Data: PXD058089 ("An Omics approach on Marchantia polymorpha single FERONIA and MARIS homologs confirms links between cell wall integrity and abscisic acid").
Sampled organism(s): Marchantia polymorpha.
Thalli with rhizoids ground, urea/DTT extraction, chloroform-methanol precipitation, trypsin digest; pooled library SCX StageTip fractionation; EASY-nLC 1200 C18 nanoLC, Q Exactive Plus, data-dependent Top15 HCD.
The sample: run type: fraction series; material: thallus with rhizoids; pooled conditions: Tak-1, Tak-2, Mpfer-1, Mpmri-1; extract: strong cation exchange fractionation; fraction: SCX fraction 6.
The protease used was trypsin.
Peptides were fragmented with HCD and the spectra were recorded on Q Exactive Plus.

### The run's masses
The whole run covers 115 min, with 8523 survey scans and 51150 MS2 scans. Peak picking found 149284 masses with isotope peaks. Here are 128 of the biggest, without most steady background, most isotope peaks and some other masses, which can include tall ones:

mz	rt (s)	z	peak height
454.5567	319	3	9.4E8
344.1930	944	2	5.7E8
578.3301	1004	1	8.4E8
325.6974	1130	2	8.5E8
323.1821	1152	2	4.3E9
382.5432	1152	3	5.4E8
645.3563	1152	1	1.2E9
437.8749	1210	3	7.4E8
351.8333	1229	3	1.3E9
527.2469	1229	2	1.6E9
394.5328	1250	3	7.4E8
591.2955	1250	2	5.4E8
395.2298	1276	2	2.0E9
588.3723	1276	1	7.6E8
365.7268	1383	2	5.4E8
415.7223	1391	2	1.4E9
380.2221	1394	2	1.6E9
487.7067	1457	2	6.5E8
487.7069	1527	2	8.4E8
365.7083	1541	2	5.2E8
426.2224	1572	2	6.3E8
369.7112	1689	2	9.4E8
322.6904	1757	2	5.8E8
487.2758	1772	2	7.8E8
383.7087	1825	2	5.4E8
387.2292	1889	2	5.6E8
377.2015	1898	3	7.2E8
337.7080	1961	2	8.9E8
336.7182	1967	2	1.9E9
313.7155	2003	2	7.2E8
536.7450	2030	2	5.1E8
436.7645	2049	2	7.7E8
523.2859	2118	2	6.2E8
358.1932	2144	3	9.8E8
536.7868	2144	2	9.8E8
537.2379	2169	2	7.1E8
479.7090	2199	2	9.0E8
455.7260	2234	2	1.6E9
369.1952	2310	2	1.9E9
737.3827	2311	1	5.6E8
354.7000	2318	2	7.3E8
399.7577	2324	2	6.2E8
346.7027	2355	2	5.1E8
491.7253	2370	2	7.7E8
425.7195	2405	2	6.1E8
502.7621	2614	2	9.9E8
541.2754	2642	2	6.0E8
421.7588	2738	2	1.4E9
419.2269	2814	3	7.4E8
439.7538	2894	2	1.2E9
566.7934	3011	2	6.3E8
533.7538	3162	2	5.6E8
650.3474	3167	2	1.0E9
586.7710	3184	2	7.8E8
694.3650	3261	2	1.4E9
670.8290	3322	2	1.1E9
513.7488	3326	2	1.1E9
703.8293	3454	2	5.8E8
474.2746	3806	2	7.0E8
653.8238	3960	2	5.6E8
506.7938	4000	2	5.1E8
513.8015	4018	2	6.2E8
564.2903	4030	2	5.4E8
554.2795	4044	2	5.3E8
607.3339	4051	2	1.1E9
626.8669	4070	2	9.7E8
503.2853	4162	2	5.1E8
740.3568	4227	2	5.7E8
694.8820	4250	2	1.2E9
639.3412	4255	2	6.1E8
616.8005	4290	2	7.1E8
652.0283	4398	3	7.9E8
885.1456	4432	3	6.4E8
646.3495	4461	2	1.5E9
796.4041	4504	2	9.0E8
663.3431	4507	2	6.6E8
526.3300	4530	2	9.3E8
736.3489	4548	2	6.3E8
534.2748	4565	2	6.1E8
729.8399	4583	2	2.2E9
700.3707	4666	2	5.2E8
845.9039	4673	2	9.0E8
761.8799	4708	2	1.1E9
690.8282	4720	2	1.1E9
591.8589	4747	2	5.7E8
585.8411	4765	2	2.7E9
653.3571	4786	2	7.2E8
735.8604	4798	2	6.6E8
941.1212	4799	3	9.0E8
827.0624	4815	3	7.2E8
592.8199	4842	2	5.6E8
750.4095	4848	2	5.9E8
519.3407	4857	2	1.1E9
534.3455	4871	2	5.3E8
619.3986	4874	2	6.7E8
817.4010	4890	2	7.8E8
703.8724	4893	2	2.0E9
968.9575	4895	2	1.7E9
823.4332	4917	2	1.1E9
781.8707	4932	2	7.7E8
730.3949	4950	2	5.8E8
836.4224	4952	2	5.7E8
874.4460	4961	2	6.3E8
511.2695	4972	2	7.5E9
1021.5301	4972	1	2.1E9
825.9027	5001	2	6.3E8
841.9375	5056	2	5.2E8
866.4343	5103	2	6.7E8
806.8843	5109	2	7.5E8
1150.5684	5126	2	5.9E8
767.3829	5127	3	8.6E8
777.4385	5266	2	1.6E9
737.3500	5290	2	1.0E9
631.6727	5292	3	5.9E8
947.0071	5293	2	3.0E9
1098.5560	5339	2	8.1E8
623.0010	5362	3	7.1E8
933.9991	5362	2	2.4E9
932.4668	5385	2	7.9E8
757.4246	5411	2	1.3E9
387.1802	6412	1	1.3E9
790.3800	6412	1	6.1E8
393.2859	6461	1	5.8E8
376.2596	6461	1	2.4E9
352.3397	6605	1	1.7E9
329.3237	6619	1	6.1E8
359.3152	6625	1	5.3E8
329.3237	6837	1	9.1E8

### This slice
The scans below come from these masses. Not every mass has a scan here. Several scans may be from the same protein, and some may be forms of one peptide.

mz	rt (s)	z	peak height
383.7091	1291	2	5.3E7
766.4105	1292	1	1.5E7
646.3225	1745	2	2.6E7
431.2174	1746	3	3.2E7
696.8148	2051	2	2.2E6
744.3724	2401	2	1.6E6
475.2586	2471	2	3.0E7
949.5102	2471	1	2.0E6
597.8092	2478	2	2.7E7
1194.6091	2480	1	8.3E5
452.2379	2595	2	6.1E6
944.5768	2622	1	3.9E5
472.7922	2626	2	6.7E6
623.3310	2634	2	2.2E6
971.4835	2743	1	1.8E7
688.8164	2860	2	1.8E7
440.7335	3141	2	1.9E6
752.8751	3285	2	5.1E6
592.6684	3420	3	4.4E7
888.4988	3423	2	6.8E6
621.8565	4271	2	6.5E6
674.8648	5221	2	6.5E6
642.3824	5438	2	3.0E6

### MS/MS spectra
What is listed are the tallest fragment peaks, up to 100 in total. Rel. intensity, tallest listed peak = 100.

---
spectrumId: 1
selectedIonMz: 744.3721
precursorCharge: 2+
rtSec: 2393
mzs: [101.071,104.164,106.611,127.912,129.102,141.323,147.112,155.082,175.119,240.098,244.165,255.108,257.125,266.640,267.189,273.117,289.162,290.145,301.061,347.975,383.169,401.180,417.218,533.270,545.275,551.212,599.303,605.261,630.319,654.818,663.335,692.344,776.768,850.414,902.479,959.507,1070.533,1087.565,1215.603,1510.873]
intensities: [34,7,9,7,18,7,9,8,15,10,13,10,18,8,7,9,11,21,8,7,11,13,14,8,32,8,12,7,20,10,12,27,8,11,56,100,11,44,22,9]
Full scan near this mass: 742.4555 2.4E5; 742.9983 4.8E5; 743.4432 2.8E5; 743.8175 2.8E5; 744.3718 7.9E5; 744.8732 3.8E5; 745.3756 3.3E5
Suggested sequence: GSQQQGPLFQQNR [99%]
From: DCD domain-containing protein (Mp_6g13020, A0AAF6BRI3)
Assigned peaks: {"175.119": "y1", "289.162": "y2", "417.218": "y3", "545.275": "y4", "692.344": "y5", "902.479": "y7", "959.507": "y8", "1087.565": "y9", "1215.603": "y10", "273.117": "b3", "401.180": "b4", "1070.533": "y9-NH3", "255.108": "b3-H2O", "383.169": "b4-H2O", "155.082": "GP internal", "257.125": "QQ internal", "101.071": "immonium Q"}

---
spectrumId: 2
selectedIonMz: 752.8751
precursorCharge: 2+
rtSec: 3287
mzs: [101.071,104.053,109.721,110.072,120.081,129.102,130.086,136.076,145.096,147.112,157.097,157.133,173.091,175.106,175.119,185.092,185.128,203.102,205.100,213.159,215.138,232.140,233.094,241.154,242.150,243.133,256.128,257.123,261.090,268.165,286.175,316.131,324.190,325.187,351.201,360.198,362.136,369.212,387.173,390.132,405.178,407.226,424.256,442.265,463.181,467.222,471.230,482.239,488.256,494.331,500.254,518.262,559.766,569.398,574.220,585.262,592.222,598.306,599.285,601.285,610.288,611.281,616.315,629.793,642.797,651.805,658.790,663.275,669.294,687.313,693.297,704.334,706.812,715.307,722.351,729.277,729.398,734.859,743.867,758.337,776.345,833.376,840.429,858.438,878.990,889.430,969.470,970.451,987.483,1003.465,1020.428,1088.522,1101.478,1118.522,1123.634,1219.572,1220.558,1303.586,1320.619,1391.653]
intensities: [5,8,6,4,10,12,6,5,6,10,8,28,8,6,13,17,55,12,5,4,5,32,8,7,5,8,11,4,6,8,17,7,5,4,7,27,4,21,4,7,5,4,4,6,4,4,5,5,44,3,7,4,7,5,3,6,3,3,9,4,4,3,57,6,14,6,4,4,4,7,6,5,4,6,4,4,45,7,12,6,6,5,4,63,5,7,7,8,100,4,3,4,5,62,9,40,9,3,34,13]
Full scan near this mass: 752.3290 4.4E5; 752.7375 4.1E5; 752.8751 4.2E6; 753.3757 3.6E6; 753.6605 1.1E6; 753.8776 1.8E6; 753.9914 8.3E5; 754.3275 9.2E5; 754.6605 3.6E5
Suggested sequence: IATTMEELQQQGR [99%]
From: Uncharacterized protein (AXG93_909s1070, A0A176VFA8)
Assigned peaks: {"175.119": "y1", "232.140": "y2", "360.198": "y3", "488.256": "y4", "616.315": "y5", "729.398": "y6", "858.438": "y7", "987.483": "y8", "1118.522": "y9", "559.766": "y9^2", "1219.572": "y10", "610.288": "y10^2", "1320.619": "y11", "1391.653": "y12", "185.128": "b2", "286.175": "b3", "518.262": "b5", "776.345": "b7", "889.430": "b8", "471.230": "y4-NH3", "599.285": "y5-NH3", "840.429": "y7-H2O", "969.470": "y8-H2O", "970.451": "y8-NH3", "601.285": "y10-H2O^2", "1303.586": "y11-NH3", "651.805": "y11-H2O^2", "268.165": "b3-H2O", "369.212": "b4-H2O", "500.254": "b5-H2O", "758.337": "b7-H2O", "157.133": "a2", "743.867": "p-H2O^2", "145.096": "AT-CO internal", "173.091": "AT internal", "175.106": "TT-CO internal", "185.092": "TT-H2O internal", "203.102": "TT internal", "205.100": "TM-CO internal", "215.138": "EL-CO internal", "233.094": "TM internal", "242.150": "LQ internal", "243.133": "EL internal", "257.123": "QQ internal", "261.090": "ME internal", "362.136": "TME internal", "390.132": "MEE internal", "405.178": "ATTM internal", "463.181": "TTME internal", "101.071": "immonium Q", "104.053": "immonium M"}

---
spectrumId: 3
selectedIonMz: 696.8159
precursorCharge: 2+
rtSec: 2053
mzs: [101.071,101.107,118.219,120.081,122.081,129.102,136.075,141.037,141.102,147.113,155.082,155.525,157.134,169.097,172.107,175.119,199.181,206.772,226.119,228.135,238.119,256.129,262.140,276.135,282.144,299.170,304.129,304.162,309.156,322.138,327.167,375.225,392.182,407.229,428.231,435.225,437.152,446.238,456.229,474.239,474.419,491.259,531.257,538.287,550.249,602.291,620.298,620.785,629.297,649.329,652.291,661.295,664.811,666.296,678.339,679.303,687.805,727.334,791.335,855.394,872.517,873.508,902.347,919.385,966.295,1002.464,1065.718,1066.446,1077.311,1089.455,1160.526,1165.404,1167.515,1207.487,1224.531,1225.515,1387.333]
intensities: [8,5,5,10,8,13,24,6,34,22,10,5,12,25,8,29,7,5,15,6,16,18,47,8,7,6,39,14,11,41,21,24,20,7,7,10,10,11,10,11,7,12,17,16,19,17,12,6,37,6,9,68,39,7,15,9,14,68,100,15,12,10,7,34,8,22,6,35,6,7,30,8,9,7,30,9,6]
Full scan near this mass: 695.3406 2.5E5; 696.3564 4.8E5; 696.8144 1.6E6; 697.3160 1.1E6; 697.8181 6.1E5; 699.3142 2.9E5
Suggested sequence: APGTFQPNM[Oxidation]EER [99%]
From: Dirigent protein (AXG93_406s1110, A0A176VBD4)
Assigned peaks: {"175.119": "y1", "304.162": "y2", "791.335": "y6", "919.385": "y7", "1066.446": "y8", "1167.515": "y9", "1224.531": "y10", "661.295": "y11^2", "169.097": "b2", "226.119": "b3", "327.167": "b4", "474.239": "b5", "602.291": "b6", "1089.455": "b10", "727.334": "y6-CH4SO", "855.394": "y7-CH4SO", "1002.464": "y8-CH4SO", "1160.526": "y10-CH4SO", "1207.487": "y10-NH3", "629.297": "y11-CH4SO^2", "652.291": "y11-H2O^2", "309.156": "b4-H2O", "456.229": "b5-H2O", "141.102": "a2", "299.170": "a4", "446.238": "a5", "664.811": "p-CH4SO^2", "687.805": "p-H2O^2", "238.119": "PGT-H2O internal", "256.129": "PGT internal", "531.257": "PGTFQ internal", "101.071": "immonium Q", "120.081": "immonium F"}

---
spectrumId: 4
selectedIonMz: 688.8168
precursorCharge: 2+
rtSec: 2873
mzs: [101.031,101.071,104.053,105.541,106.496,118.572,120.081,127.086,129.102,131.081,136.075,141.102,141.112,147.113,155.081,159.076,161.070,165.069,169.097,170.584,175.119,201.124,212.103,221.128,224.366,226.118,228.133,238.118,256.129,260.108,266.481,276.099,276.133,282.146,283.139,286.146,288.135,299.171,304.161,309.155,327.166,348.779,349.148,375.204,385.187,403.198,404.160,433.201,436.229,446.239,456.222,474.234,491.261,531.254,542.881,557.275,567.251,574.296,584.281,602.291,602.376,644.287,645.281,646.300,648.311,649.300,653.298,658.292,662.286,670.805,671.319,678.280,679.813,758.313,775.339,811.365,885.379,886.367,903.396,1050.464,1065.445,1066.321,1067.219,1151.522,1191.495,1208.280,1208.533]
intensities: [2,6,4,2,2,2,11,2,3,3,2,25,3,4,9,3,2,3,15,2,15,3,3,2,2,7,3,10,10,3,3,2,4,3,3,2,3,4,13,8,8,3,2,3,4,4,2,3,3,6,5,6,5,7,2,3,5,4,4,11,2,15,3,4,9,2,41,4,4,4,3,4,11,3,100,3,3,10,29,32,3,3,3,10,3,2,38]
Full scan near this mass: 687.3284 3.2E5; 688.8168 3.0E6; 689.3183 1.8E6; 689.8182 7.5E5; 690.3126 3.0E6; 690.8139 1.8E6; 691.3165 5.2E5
Compared with scan 3, this peptide measures about 16.00 Da lighter. Shared peaks include scan 3's b2, b3, b4, b5, b6, y1 and y2. Moved by the same mass: scan 3's y6 to 775.339, y7 to 903.396, y8 to 1050.464, y9 to 1151.522, y10 to 1208.533.
Suggested sequence: APGTFQPNMEER [99%]
From: Dirigent protein (AXG93_406s1110, A0A176VBD4)
Assigned peaks: {"175.119": "y1", "304.161": "y2", "433.201": "y3", "678.280": "y5", "775.339": "y6", "903.396": "y7", "1050.464": "y8", "1151.522": "y9", "1208.533": "y10", "653.298": "y11^2", "169.097": "b2", "226.118": "b3", "327.166": "b4", "474.234": "b5", "602.291": "b6", "758.313": "y6-NH3", "885.379": "y7-H2O", "886.367": "y7-NH3", "567.251": "y9-H2O^2", "644.287": "y11-H2O^2", "309.155": "b4-H2O", "456.222": "b5-H2O", "584.281": "b6-H2O", "141.102": "a2", "299.171": "a4", "446.239": "a5", "574.296": "a6", "679.813": "p-H2O^2", "127.086": "PG-CO internal", "131.081": "GT-CO internal", "155.081": "PG internal", "159.076": "GT internal", "212.103": "PN internal", "238.118": "PGT-H2O internal", "256.129": "PGT internal", "276.133": "FQ internal", "403.198": "PGTF internal", "531.254": "PGTFQ internal", "101.071": "immonium Q", "104.053": "immonium M", "120.081": "immonium F"}

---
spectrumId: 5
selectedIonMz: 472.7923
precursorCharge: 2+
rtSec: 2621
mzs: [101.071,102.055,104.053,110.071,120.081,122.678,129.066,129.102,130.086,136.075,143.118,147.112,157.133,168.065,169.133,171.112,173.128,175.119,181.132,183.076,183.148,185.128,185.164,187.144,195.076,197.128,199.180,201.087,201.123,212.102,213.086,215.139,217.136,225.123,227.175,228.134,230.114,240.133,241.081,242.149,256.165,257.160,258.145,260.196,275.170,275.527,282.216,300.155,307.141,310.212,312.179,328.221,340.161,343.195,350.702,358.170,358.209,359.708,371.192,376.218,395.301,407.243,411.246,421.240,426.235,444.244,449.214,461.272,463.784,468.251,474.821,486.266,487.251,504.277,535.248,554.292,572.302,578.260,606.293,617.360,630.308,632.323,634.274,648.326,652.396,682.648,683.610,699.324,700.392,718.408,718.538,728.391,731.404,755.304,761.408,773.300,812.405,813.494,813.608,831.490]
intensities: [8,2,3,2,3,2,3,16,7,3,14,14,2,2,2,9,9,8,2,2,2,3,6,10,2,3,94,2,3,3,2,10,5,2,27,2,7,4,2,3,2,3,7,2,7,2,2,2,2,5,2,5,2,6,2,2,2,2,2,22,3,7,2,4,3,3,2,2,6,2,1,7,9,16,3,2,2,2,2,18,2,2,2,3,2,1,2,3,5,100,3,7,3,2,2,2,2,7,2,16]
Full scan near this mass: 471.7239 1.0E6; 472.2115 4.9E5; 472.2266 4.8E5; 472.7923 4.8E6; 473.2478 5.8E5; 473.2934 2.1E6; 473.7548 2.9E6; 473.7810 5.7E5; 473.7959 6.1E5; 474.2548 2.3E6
Suggested sequence: LLTLQTQK [99%]
From: Dirigent protein (AXG93_406s1110, A0A176VBD4)
Assigned peaks: {"147.112": "y1", "275.170": "y2", "376.218": "y3", "504.277": "y4", "617.360": "y5", "718.408": "y6", "359.708": "y6^2", "831.490": "y7", "227.175": "b2", "328.221": "b3", "129.102": "y1-H2O", "130.086": "y1-NH3", "257.160": "y2-H2O", "258.145": "y2-NH3", "358.209": "y3-H2O", "486.266": "y4-H2O", "487.251": "y4-NH3", "700.392": "y6-H2O", "350.702": "y6-H2O^2", "407.243": "y7-H2O^2", "310.212": "b3-H2O", "652.396": "b6-H2O", "199.180": "a2", "463.784": "p-H2O^2", "187.144": "LT-CO internal", "197.128": "LT-H2O internal", "212.102": "QT-H2O internal", "215.139": "LT internal", "230.114": "QT internal", "242.149": "LQ internal", "340.161": "QTQ-H2O internal", "343.195": "TLQ internal", "358.170": "QTQ internal", "444.244": "TLQT internal", "101.071": "immonium Q"}

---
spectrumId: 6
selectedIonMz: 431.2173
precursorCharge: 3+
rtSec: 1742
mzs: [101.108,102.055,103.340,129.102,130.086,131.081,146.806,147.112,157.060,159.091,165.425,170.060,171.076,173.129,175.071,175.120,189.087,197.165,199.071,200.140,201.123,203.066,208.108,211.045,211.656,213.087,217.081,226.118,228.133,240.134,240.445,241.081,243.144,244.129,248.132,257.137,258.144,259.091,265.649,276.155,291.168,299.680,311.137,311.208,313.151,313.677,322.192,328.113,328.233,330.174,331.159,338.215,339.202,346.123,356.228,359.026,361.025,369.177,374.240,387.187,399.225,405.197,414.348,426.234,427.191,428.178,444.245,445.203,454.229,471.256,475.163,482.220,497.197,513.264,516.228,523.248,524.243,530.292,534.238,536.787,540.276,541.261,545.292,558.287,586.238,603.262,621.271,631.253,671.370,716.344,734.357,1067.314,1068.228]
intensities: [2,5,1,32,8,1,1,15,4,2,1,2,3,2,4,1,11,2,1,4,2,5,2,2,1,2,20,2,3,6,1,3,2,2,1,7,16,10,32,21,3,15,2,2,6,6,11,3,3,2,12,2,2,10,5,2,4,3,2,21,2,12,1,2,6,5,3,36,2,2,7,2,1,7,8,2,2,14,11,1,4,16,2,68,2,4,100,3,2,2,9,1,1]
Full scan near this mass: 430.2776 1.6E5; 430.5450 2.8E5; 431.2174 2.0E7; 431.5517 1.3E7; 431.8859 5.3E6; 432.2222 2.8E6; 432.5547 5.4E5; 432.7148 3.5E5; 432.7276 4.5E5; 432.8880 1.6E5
Suggested sequence: SDKNILSEEEK [99%]
From: Uncharacterized protein (AXG93_949s1020, A0A176W0B5)
Assigned peaks: {"147.112": "y1", "276.155": "y2", "405.197": "y3", "534.238": "y4", "621.271": "y5", "311.137": "y5^2", "734.357": "y6", "545.292": "y9^2", "203.066": "b2", "331.159": "b3", "445.203": "b4", "558.287": "b5", "671.370": "b6", "129.102": "y1-H2O", "130.086": "y1-NH3", "258.144": "y2-H2O", "387.187": "y3-H2O", "516.228": "y4-H2O", "603.262": "y5-H2O", "716.344": "y6-H2O", "313.151": "b3-H2O", "427.191": "b4-H2O", "428.178": "b4-NH3", "540.276": "b5-H2O", "541.261": "b5-NH3", "175.071": "a2", "530.292": "a5", "173.129": "LS-CO internal", "189.087": "SE-CO internal", "199.071": "SE-H2O internal", "200.140": "NI-CO internal", "201.123": "LS internal", "217.081": "SE internal", "228.133": "NI internal", "241.081": "EE-H2O internal", "243.144": "KN internal", "244.129": "DK internal", "259.091": "EE internal", "328.113": "SEE-H2O internal", "346.123": "SEE internal", "356.228": "KNI internal", "471.256": "DKNI internal", "475.163": "SEEE internal", "101.108": "immonium K", "102.055": "immonium E"}

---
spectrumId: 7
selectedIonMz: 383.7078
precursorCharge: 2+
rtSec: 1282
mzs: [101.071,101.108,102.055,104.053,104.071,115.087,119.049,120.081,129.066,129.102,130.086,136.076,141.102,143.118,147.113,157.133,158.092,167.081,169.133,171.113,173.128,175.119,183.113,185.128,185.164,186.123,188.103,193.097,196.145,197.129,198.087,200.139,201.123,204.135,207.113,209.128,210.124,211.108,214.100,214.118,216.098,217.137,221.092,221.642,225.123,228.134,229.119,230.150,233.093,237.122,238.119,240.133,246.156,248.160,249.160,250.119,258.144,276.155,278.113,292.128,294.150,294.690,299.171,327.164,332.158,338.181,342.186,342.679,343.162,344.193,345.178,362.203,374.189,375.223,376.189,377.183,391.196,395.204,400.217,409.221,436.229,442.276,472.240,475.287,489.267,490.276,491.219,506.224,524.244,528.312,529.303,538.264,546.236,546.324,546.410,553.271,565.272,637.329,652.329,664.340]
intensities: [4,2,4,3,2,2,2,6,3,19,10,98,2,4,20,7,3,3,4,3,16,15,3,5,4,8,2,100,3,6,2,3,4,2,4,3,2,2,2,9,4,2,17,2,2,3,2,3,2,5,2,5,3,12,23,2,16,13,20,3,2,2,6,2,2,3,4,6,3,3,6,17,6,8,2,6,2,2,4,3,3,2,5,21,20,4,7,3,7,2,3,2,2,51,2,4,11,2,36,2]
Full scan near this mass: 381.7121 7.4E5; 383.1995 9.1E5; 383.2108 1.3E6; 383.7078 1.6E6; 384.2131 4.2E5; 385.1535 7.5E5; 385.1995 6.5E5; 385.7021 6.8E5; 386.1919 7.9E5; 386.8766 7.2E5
Suggested sequence: GYAINTK [95%]
From: Dirigent protein (AXG93_406s1110, A0A176VBD4)
Assigned peaks: {"147.113": "y1", "248.160": "y2", "362.203": "y3", "475.287": "y4", "546.324": "y5", "221.092": "b2", "292.128": "b3", "129.102": "y1-H2O", "130.086": "y1-NH3", "230.150": "y2-H2O", "344.193": "y3-H2O", "345.178": "y3-NH3", "528.312": "y5-H2O", "529.303": "y5-NH3", "193.097": "a2", "157.133": "AI-CO internal", "185.128": "AI internal", "188.103": "NT-CO internal", "198.087": "NT-H2O internal", "200.139": "IN-CO internal", "216.098": "NT internal", "228.134": "IN internal", "299.171": "AIN internal", "400.217": "AINT internal", "101.108": "immonium K", "136.076": "immonium Y"}

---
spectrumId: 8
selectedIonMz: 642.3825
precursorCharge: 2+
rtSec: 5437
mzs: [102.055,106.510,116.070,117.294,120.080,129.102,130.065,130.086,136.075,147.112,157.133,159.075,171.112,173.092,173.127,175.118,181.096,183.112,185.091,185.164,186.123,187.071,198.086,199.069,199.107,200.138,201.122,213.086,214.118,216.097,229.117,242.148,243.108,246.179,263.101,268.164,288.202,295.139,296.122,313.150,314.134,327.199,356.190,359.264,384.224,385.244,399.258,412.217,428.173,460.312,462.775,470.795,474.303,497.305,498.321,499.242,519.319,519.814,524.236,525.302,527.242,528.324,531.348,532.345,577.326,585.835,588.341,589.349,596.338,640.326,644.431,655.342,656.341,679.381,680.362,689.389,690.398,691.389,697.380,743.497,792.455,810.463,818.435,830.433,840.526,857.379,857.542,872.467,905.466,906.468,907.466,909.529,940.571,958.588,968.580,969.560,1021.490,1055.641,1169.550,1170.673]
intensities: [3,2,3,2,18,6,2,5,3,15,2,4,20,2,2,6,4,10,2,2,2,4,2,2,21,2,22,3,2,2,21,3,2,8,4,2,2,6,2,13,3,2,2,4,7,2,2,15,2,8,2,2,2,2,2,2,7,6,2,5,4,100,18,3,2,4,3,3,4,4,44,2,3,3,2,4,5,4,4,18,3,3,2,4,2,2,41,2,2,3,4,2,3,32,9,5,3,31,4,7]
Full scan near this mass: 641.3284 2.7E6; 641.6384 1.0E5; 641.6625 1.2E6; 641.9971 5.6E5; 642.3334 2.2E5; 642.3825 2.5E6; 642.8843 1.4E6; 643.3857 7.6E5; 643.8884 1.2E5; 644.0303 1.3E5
Suggested sequence: IDPTNVIATLVK [99%]
From: Uncharacterized protein (AXG93_3228s1050, A0A176WH61)
Assigned peaks: {"147.112": "y1", "246.179": "y2", "359.264": "y3", "460.312": "y4", "531.348": "y5", "644.431": "y6", "743.497": "y7", "857.542": "y8", "958.588": "y9", "1055.641": "y10", "528.324": "y10^2", "1170.673": "y11", "585.835": "y11^2", "229.117": "b2", "640.326": "b6", "129.102": "y1-H2O", "130.086": "y1-NH3", "940.571": "y9-H2O", "470.795": "y9-H2O^2", "519.319": "y10-H2O^2", "519.814": "y10-NH3^2", "577.326": "y11-NH3^2", "524.236": "b5-NH3", "201.122": "a2", "171.112": "PT-CO internal", "173.092": "AT internal", "181.096": "PT-H2O internal", "185.091": "DP-CO internal", "186.123": "NV-CO internal", "198.086": "TN-H2O internal", "199.107": "PT internal", "213.086": "DP internal", "214.118": "NV internal", "216.097": "TN internal", "295.139": "PTN-H2O internal", "296.122": "DPT-H2O internal", "313.150": "PTN internal", "314.134": "DPT internal", "327.199": "NVI internal", "385.244": "VIAT internal", "399.258": "IATL internal", "412.217": "PTNV internal", "428.173": "DPTN internal", "525.302": "PTNVI internal", "596.338": "PTNVIA internal"}
Likely also present: DALQNLVFDSETNSVLR/3 at m/z 640.99, with y1 175.118, b2 187.071, y2 288.202, y4 474.303, y5 588.341, b6 655.342, y6 689.389, y7 818.435, y8 905.466

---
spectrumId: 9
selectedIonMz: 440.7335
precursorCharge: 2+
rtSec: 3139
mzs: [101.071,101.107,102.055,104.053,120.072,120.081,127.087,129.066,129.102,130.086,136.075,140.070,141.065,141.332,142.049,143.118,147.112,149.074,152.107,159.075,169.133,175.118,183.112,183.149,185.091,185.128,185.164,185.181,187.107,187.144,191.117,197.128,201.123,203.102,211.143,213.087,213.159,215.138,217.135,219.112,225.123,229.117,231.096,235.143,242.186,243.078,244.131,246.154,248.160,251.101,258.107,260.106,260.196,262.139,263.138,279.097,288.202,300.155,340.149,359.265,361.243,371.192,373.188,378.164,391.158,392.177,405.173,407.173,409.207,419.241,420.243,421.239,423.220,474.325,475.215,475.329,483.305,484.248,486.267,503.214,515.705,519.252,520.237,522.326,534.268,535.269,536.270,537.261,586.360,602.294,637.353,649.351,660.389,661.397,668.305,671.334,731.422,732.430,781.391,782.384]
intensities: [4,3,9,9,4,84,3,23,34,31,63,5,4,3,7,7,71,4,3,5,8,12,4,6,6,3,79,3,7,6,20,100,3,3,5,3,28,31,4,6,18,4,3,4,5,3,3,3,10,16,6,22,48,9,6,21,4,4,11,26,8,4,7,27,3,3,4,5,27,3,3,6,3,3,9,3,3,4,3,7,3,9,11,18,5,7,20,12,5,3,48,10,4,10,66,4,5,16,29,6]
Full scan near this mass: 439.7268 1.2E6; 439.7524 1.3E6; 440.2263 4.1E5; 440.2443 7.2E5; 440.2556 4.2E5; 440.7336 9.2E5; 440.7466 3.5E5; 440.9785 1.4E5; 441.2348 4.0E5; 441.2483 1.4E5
Suggested sequence: VLMQFDK [99%]
From: Transcription initiation factor IIA subunit 2 (AXG93_2958s1320, A0A176VIZ2)
Assigned peaks: {"147.112": "y1", "262.139": "y2", "409.207": "y3", "537.261": "y4", "668.305": "y5", "781.391": "y6", "213.159": "b2", "129.102": "y1-H2O", "130.086": "y1-NH3", "244.131": "y2-H2O", "392.177": "y3-NH3", "519.252": "y4-H2O", "520.237": "y4-NH3", "602.294": "b5-NH3", "185.164": "a2", "373.188": "LMQ internal", "391.158": "QFD internal", "407.173": "MQF internal", "101.071": "immonium Q", "101.107": "immonium K", "104.053": "immonium M", "120.081": "immonium F"}

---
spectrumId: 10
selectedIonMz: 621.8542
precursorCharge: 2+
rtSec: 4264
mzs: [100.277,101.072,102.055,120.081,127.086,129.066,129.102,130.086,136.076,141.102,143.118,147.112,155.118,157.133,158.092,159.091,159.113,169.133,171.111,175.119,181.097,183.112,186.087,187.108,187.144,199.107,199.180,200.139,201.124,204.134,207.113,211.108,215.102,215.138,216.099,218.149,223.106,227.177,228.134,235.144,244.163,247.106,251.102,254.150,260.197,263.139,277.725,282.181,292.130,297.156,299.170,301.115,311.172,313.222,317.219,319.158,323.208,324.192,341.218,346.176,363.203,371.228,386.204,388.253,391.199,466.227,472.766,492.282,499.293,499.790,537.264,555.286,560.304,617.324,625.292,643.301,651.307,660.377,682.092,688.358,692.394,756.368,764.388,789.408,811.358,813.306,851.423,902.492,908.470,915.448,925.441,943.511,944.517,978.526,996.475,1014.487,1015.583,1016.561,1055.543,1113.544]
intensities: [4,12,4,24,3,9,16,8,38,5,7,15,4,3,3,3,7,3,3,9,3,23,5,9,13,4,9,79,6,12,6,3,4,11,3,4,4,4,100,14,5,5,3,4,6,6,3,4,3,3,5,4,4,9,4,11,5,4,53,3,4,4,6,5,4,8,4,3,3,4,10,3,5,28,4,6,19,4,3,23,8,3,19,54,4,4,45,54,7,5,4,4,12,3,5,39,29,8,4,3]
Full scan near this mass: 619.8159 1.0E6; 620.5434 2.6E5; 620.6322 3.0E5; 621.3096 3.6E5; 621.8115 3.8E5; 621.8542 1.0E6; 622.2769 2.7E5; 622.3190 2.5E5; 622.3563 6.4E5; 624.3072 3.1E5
Suggested sequence: NLLLTAGGDQLK [99%]
From: Uncharacterized protein (AXG93_909s1070, A0A176VFA8)
Assigned peaks: {"147.112": "y1", "260.197": "y2", "388.253": "y3", "560.304": "y5", "617.324": "y6", "688.358": "y7", "789.408": "y8", "902.492": "y9", "1015.583": "y10", "228.134": "b2", "341.218": "b3", "129.102": "y1-H2O", "130.086": "y1-NH3", "371.228": "y3-NH3", "386.204": "y8-H2O^2", "211.108": "b2-NH3", "323.208": "b3-H2O", "324.192": "b3-NH3", "200.139": "a2", "313.222": "a3", "129.066": "AG internal", "186.087": "AGG internal", "187.144": "LT-CO internal", "199.180": "LL-CO internal", "215.138": "LT internal", "227.177": "LL internal", "301.115": "GDQ internal", "101.072": "immonium Q"}

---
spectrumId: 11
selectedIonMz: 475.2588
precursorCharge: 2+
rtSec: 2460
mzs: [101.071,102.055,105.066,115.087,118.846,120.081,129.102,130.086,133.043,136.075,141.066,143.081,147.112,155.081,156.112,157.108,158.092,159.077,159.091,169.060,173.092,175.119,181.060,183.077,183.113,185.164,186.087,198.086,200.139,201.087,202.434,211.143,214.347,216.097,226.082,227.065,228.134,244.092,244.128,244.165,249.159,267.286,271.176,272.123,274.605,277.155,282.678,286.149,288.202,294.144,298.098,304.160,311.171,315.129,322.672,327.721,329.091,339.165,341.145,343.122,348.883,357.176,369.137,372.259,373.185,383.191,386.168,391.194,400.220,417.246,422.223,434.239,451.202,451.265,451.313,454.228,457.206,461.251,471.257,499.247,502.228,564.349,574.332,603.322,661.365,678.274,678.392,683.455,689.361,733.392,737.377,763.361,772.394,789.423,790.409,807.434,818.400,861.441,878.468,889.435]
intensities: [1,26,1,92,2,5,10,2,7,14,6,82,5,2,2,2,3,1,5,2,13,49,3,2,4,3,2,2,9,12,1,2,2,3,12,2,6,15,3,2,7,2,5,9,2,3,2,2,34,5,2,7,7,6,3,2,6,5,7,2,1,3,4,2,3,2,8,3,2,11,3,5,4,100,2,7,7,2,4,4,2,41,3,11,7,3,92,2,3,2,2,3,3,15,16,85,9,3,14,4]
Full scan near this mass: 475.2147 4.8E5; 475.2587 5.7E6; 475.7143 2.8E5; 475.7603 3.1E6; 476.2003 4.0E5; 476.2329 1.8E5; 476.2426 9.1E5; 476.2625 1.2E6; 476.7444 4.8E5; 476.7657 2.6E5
Suggested sequence: AAENIYIR [99%]
From: Uncharacterized protein (AXG93_949s1020, A0A176W0B5)
Assigned peaks: {"175.119": "y1", "288.202": "y2", "451.265": "y3", "564.349": "y4", "282.678": "y4^2", "678.392": "y5", "807.434": "y6", "878.468": "y7", "143.081": "b2", "272.123": "b3", "386.168": "b4", "499.247": "b5", "157.108": "y1-H2O", "158.092": "y1-NH3", "271.176": "y2-NH3", "434.239": "y3-NH3", "661.365": "y5-NH3", "789.423": "y6-H2O", "790.409": "y6-NH3", "861.441": "y7-NH3", "369.137": "b4-NH3", "115.087": "a2", "244.128": "a3", "471.257": "a5", "173.092": "AE-CO internal", "183.077": "AE-H2O internal", "200.139": "NI-CO internal", "201.087": "AE internal", "216.097": "EN-CO internal", "226.082": "EN-H2O internal", "228.134": "NI internal", "244.092": "EN internal", "249.159": "IY-CO internal", "277.155": "IY internal", "315.129": "AEN internal", "339.165": "ENI-H2O internal", "357.176": "ENI internal", "391.194": "NIY internal", "102.055": "immonium E", "136.075": "immonium Y"}

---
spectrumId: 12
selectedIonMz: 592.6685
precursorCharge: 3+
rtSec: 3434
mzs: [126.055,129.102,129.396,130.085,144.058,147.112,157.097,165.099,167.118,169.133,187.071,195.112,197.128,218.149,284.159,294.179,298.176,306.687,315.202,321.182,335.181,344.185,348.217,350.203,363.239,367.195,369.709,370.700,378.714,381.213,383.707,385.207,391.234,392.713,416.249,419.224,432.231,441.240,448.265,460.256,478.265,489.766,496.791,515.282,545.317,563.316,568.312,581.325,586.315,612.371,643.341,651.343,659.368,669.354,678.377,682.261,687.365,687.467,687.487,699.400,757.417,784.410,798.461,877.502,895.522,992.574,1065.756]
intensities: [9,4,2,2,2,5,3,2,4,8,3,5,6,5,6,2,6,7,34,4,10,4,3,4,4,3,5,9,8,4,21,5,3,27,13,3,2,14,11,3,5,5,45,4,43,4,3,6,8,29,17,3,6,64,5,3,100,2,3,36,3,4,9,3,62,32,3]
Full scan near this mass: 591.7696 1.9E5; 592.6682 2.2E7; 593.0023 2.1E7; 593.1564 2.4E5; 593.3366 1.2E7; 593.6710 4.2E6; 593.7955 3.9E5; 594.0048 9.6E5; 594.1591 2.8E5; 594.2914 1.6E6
Suggested sequence: KGLTDATPPPVSPVTPAK [99%]
From: Uncharacterized protein (AXG93_949s1020, A0A176W0B5)
Assigned peaks: {"147.112": "y1", "218.149": "y2", "315.202": "y3", "416.249": "y4", "612.371": "y6", "306.687": "y6^2", "699.400": "y7", "350.203": "y7^2", "798.461": "y8", "895.522": "y9", "448.265": "y9^2", "992.574": "y10", "496.791": "y10^2", "545.317": "y11^2", "515.282": "b5", "586.315": "b6", "687.365": "b7", "344.185": "b7^2", "784.410": "b8", "392.713": "b8^2", "441.240": "b9^2", "489.766": "b10^2", "129.102": "y1-H2O", "130.085": "y1-NH3", "298.176": "y3-NH3", "877.502": "y9-H2O", "568.312": "b6-H2O", "669.354": "b7-H2O", "335.181": "b7-H2O^2", "383.707": "b8-H2O^2", "432.231": "b9-H2O^2", "659.368": "a7", "167.118": "PP-CO internal", "169.133": "PV-CO internal", "187.071": "DA internal", "195.112": "PP internal", "197.128": "PV internal", "284.159": "PVS internal", "294.179": "PPV internal", "367.195": "ATPP internal", "381.213": "PPVS internal", "385.207": "SPVT internal", "391.234": "PPPV internal", "478.265": "PPPVS internal", "581.325": "PVSPVT internal"}

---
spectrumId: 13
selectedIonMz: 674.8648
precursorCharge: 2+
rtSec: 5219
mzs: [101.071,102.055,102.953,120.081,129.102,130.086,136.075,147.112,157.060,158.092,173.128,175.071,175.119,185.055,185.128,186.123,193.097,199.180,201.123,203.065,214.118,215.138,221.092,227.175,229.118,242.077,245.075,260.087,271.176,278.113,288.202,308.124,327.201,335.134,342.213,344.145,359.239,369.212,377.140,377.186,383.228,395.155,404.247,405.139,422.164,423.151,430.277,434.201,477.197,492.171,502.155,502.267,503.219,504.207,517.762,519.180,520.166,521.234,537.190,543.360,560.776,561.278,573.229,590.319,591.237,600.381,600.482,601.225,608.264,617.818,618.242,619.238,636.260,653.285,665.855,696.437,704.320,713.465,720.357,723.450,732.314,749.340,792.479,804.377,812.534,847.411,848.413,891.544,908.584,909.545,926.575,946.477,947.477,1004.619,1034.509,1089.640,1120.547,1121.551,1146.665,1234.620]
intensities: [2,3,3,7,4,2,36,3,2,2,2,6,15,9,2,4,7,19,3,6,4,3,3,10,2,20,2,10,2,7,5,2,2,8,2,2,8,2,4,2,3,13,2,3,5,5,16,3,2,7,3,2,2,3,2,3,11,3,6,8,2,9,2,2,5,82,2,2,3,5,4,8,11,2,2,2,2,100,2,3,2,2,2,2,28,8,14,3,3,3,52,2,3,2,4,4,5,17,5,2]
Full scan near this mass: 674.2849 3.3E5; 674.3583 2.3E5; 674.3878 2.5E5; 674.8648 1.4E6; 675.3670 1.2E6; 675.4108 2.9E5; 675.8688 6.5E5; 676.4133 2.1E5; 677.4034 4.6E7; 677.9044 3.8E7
Suggested sequence: DSGYNVLGLAALR [99%]
From: Uncharacterized protein (AXG93_909s1070, A0A176VFA8)
Assigned peaks: {"175.119": "y1", "288.202": "y2", "359.239": "y3", "430.277": "y4", "543.360": "y5", "600.381": "y6", "713.465": "y7", "812.534": "y8", "926.575": "y9", "1089.640": "y10", "1146.665": "y11", "203.065": "b2", "260.087": "b3", "423.151": "b4", "537.190": "b5", "636.260": "b6", "749.340": "b7", "158.092": "y1-NH3", "271.176": "y2-NH3", "342.213": "y3-NH3", "696.437": "y7-NH3", "909.545": "y9-NH3", "185.055": "b2-H2O", "242.077": "b3-H2O", "405.139": "b4-H2O", "519.180": "b5-H2O", "520.166": "b5-NH3", "619.238": "b6-NH3", "732.314": "b7-NH3", "175.071": "a2", "395.155": "a4", "608.264": "a6", "665.855": "p-H2O^2", "185.128": "LA internal", "186.123": "NV-CO internal", "193.097": "GY-CO internal", "214.118": "NV internal", "221.092": "GY internal", "278.113": "YN internal", "308.124": "SGY internal", "327.201": "NVL internal", "335.134": "GYN internal", "422.164": "SGYN internal", "434.201": "GYNV internal", "136.075": "immonium Y"}

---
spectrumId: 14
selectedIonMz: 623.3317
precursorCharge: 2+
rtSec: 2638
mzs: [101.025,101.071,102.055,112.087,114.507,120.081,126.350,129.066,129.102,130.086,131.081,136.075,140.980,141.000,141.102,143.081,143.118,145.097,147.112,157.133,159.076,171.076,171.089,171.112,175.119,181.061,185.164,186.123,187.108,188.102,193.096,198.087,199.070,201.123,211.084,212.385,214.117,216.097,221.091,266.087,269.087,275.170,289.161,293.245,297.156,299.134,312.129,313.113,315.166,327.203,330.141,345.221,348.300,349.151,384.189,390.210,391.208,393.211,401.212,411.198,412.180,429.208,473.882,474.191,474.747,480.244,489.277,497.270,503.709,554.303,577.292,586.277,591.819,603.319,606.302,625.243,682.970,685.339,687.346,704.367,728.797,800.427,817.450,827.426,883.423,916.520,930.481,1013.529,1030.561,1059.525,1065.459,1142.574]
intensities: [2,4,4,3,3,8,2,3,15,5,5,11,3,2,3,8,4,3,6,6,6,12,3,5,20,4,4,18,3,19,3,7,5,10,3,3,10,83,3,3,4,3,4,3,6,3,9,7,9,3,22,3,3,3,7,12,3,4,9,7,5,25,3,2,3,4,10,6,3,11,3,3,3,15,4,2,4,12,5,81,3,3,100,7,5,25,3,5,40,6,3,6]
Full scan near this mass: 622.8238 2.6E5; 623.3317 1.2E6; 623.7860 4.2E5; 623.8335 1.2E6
Suggested sequence: NTNVITNVTNR [99%]
From: Uncharacterized protein (AXG93_909s1070, A0A176VFA8)
Assigned peaks: {"175.119": "y1", "289.161": "y2", "390.210": "y3", "489.277": "y4", "603.319": "y5", "704.367": "y6", "817.450": "y7", "916.520": "y8", "1030.561": "y9", "216.097": "b2", "330.141": "b3", "429.208": "b4", "687.346": "y6-NH3", "800.427": "y7-NH3", "1013.529": "y9-NH3", "198.087": "b2-H2O", "199.070": "b2-NH3", "312.129": "b3-H2O", "313.113": "b3-NH3", "411.198": "b4-H2O", "412.180": "b4-NH3", "188.102": "a2", "401.212": "a4", "186.123": "NV-CO internal", "201.123": "VT internal", "214.117": "NV internal", "297.156": "TNV-H2O internal", "315.166": "TNV internal", "327.203": "NVI internal", "112.087": "immonium R-NH3"}

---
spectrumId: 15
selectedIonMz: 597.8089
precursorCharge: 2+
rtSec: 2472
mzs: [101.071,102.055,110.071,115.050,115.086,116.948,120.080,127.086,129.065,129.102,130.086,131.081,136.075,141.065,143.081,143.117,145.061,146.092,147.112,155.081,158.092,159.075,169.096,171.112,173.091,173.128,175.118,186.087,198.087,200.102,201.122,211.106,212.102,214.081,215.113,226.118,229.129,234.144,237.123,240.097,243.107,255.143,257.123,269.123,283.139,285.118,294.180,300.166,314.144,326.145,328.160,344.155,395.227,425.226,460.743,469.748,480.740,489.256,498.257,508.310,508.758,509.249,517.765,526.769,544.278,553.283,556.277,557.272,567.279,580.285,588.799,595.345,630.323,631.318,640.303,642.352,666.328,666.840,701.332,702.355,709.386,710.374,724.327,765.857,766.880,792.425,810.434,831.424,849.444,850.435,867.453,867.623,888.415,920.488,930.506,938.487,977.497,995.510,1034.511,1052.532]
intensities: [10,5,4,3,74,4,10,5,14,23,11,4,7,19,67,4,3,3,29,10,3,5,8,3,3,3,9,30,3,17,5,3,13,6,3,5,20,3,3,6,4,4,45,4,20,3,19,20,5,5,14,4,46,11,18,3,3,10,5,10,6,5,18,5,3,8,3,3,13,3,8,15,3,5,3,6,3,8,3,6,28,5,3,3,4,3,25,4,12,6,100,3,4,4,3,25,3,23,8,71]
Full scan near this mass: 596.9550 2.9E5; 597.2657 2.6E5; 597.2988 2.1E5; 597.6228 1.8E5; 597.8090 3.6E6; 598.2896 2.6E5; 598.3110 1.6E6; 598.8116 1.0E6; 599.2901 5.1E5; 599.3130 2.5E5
Suggested sequence: AAGGAGTNSITFK [99%]
From: Dirigent protein (AXG93_406s1110, A0A176VBD4)
Assigned peaks: {"147.112": "y1", "294.180": "y2", "395.227": "y3", "508.310": "y4", "595.345": "y5", "709.386": "y6", "810.434": "y7", "867.453": "y8", "938.487": "y9", "469.748": "y9^2", "995.510": "y10", "498.257": "y10^2", "1052.532": "y11", "526.769": "y11^2", "143.081": "b2", "200.102": "b3", "257.123": "b4", "328.160": "b5", "129.102": "y1-H2O", "130.086": "y1-NH3", "792.425": "y7-H2O", "849.444": "y8-H2O", "850.435": "y8-NH3", "425.226": "y8-H2O^2", "920.488": "y9-H2O", "460.743": "y9-H2O^2", "977.497": "y10-H2O", "489.256": "y10-H2O^2", "1034.511": "y11-H2O", "517.765": "y11-H2O^2", "553.283": "y12-H2O^2", "115.086": "a2", "229.129": "a4", "300.166": "a5", "588.799": "p-H2O^2", "101.071": "AG-CO internal", "115.050": "GG internal", "129.065": "AG internal", "131.081": "GT-CO internal", "141.065": "GT-H2O internal", "159.075": "GT internal", "173.128": "SI-CO internal", "186.087": "AGG internal", "201.122": "SI internal", "243.107": "GGAG internal", "344.155": "AGTN internal", "120.080": "immonium F"}

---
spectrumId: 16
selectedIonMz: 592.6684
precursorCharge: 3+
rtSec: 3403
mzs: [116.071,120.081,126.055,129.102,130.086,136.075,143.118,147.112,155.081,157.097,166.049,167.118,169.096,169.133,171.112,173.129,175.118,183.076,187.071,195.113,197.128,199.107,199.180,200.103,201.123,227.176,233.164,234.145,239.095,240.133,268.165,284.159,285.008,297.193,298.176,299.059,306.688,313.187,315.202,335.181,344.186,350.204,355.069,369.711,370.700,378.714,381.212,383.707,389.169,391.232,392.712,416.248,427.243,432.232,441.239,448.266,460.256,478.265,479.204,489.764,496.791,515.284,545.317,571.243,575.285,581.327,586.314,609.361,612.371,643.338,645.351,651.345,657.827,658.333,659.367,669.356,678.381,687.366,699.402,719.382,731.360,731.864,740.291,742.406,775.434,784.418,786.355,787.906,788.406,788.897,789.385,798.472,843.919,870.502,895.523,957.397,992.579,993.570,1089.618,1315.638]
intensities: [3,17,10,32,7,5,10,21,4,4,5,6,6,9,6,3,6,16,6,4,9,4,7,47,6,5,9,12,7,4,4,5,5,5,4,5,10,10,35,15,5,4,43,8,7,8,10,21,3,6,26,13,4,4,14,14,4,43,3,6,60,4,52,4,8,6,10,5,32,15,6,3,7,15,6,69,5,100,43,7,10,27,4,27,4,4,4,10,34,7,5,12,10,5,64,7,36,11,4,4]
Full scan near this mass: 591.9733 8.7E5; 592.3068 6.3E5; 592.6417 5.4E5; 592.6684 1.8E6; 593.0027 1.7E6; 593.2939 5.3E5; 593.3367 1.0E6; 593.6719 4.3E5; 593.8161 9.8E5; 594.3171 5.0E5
Same precursor as scan 12. The peaks in common include scan 12's y7, y7^2, y8, y9, y9^2, y10, y10^2 and y11^2.
Suggested sequence: KGLTDATPPPVSPVTPAK [99%]
From: Uncharacterized protein (AXG93_949s1020, A0A176W0B5)
Assigned peaks: {"147.112": "y1", "315.202": "y3", "416.248": "y4", "612.371": "y6", "306.688": "y6^2", "699.402": "y7", "350.204": "y7^2", "798.472": "y8", "895.523": "y9", "448.266": "y9^2", "992.579": "y10", "496.791": "y10^2", "1089.618": "y11", "545.317": "y11^2", "515.284": "b5", "586.314": "b6", "687.366": "b7", "344.186": "b7^2", "784.418": "b8", "392.712": "b8^2", "441.239": "b9^2", "489.764": "b10^2", "129.102": "y1-H2O", "130.086": "y1-NH3", "201.123": "y2-NH3", "297.193": "y3-H2O", "298.176": "y3-NH3", "169.096": "b2-NH3", "669.356": "b7-H2O", "335.181": "b7-H2O^2", "383.707": "b8-H2O^2", "432.232": "b9-H2O^2", "659.367": "a7", "143.118": "GL-CO internal", "167.118": "PP-CO internal", "169.133": "PV-CO internal", "171.112": "GL internal", "187.071": "DA internal", "195.113": "PP internal", "197.128": "PV internal", "199.107": "TP internal", "284.159": "PVS internal", "381.212": "PPVS internal", "389.169": "TDAT internal", "391.232": "PPPV internal", "478.265": "PPPVS internal", "581.327": "PVSPVT internal"}

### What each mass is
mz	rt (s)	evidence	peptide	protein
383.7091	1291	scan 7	GYAINTK	Dirigent protein (A0A176VBD4)
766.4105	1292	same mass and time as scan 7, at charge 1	GYAINTK	Dirigent protein (A0A176VBD4)
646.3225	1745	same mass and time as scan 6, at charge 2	SDKNILSEEEK	Uncharacterized protein (A0A176W0B5)
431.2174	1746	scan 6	SDKNILSEEEK	Uncharacterized protein (A0A176W0B5)
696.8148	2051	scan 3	APGTFQPNM[Oxidation]EER	Dirigent protein (A0A176VBD4)
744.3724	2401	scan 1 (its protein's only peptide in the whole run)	GSQQQGPLFQQNR	DCD domain-containing protein (A0AAF6BRI3) (rests on one peptide)
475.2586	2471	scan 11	AAENIYIR	Uncharacterized protein (A0A176W0B5)
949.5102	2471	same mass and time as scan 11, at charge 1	AAENIYIR	Uncharacterized protein (A0A176W0B5)
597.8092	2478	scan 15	AAGGAGTNSITFK	Dirigent protein (A0A176VBD4)
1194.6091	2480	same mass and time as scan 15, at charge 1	AAGGAGTNSITFK	Dirigent protein (A0A176VBD4)
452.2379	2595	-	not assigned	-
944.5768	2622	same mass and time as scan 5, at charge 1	LLTLQTQK	Dirigent protein (A0A176VBD4)
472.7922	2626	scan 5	LLTLQTQK	Dirigent protein (A0A176VBD4)
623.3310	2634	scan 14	NTNVITNVTNR	Uncharacterized protein (A0A176VFA8)
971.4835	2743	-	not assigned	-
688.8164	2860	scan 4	APGTFQPNMEER	Dirigent protein (A0A176VBD4)
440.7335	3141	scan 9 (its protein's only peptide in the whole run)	VLMQFDK	Transcription initiation factor IIA subunit 2 (A0A176VIZ2) (rests on one peptide)
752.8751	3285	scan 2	IATTMEELQQQGR	Uncharacterized protein (A0A176VFA8)
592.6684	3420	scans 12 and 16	KGLTDATPPPVSPVTPAK	Uncharacterized protein (A0A176W0B5)
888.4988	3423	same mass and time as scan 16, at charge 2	KGLTDATPPPVSPVTPAK	Uncharacterized protein (A0A176W0B5)
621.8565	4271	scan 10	NLLLTAGGDQLK	Uncharacterized protein (A0A176VFA8)
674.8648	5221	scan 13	DSGYNVLGLAALR	Uncharacterized protein (A0A176VFA8)
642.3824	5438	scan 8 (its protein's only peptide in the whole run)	IDPTNVIATLVK	Uncharacterized protein (A0A176WH61) (rests on one peptide)

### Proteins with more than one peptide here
- Scans 2, 10, 13 and 14: 4 peptides of Uncharacterized protein (AXG93_909s1070, A0A176VFA8). These scans cover residues 648-660, 860-872, 1165-1176 and 1183-1193 of its 1216 residues.
- Scans 3, 4, 5, 7 and 15: 4 peptides of Dirigent protein (AXG93_406s1110, A0A176VBD4). These scans cover residues 185-196, 203-210 and 244-263 of its 269 residues.
- Scans 6, 11, 12 and 16: 3 peptides of Uncharacterized protein (AXG93_949s1020, A0A176W0B5). These scans cover residues 30-48 and 98-115 of its 157 residues.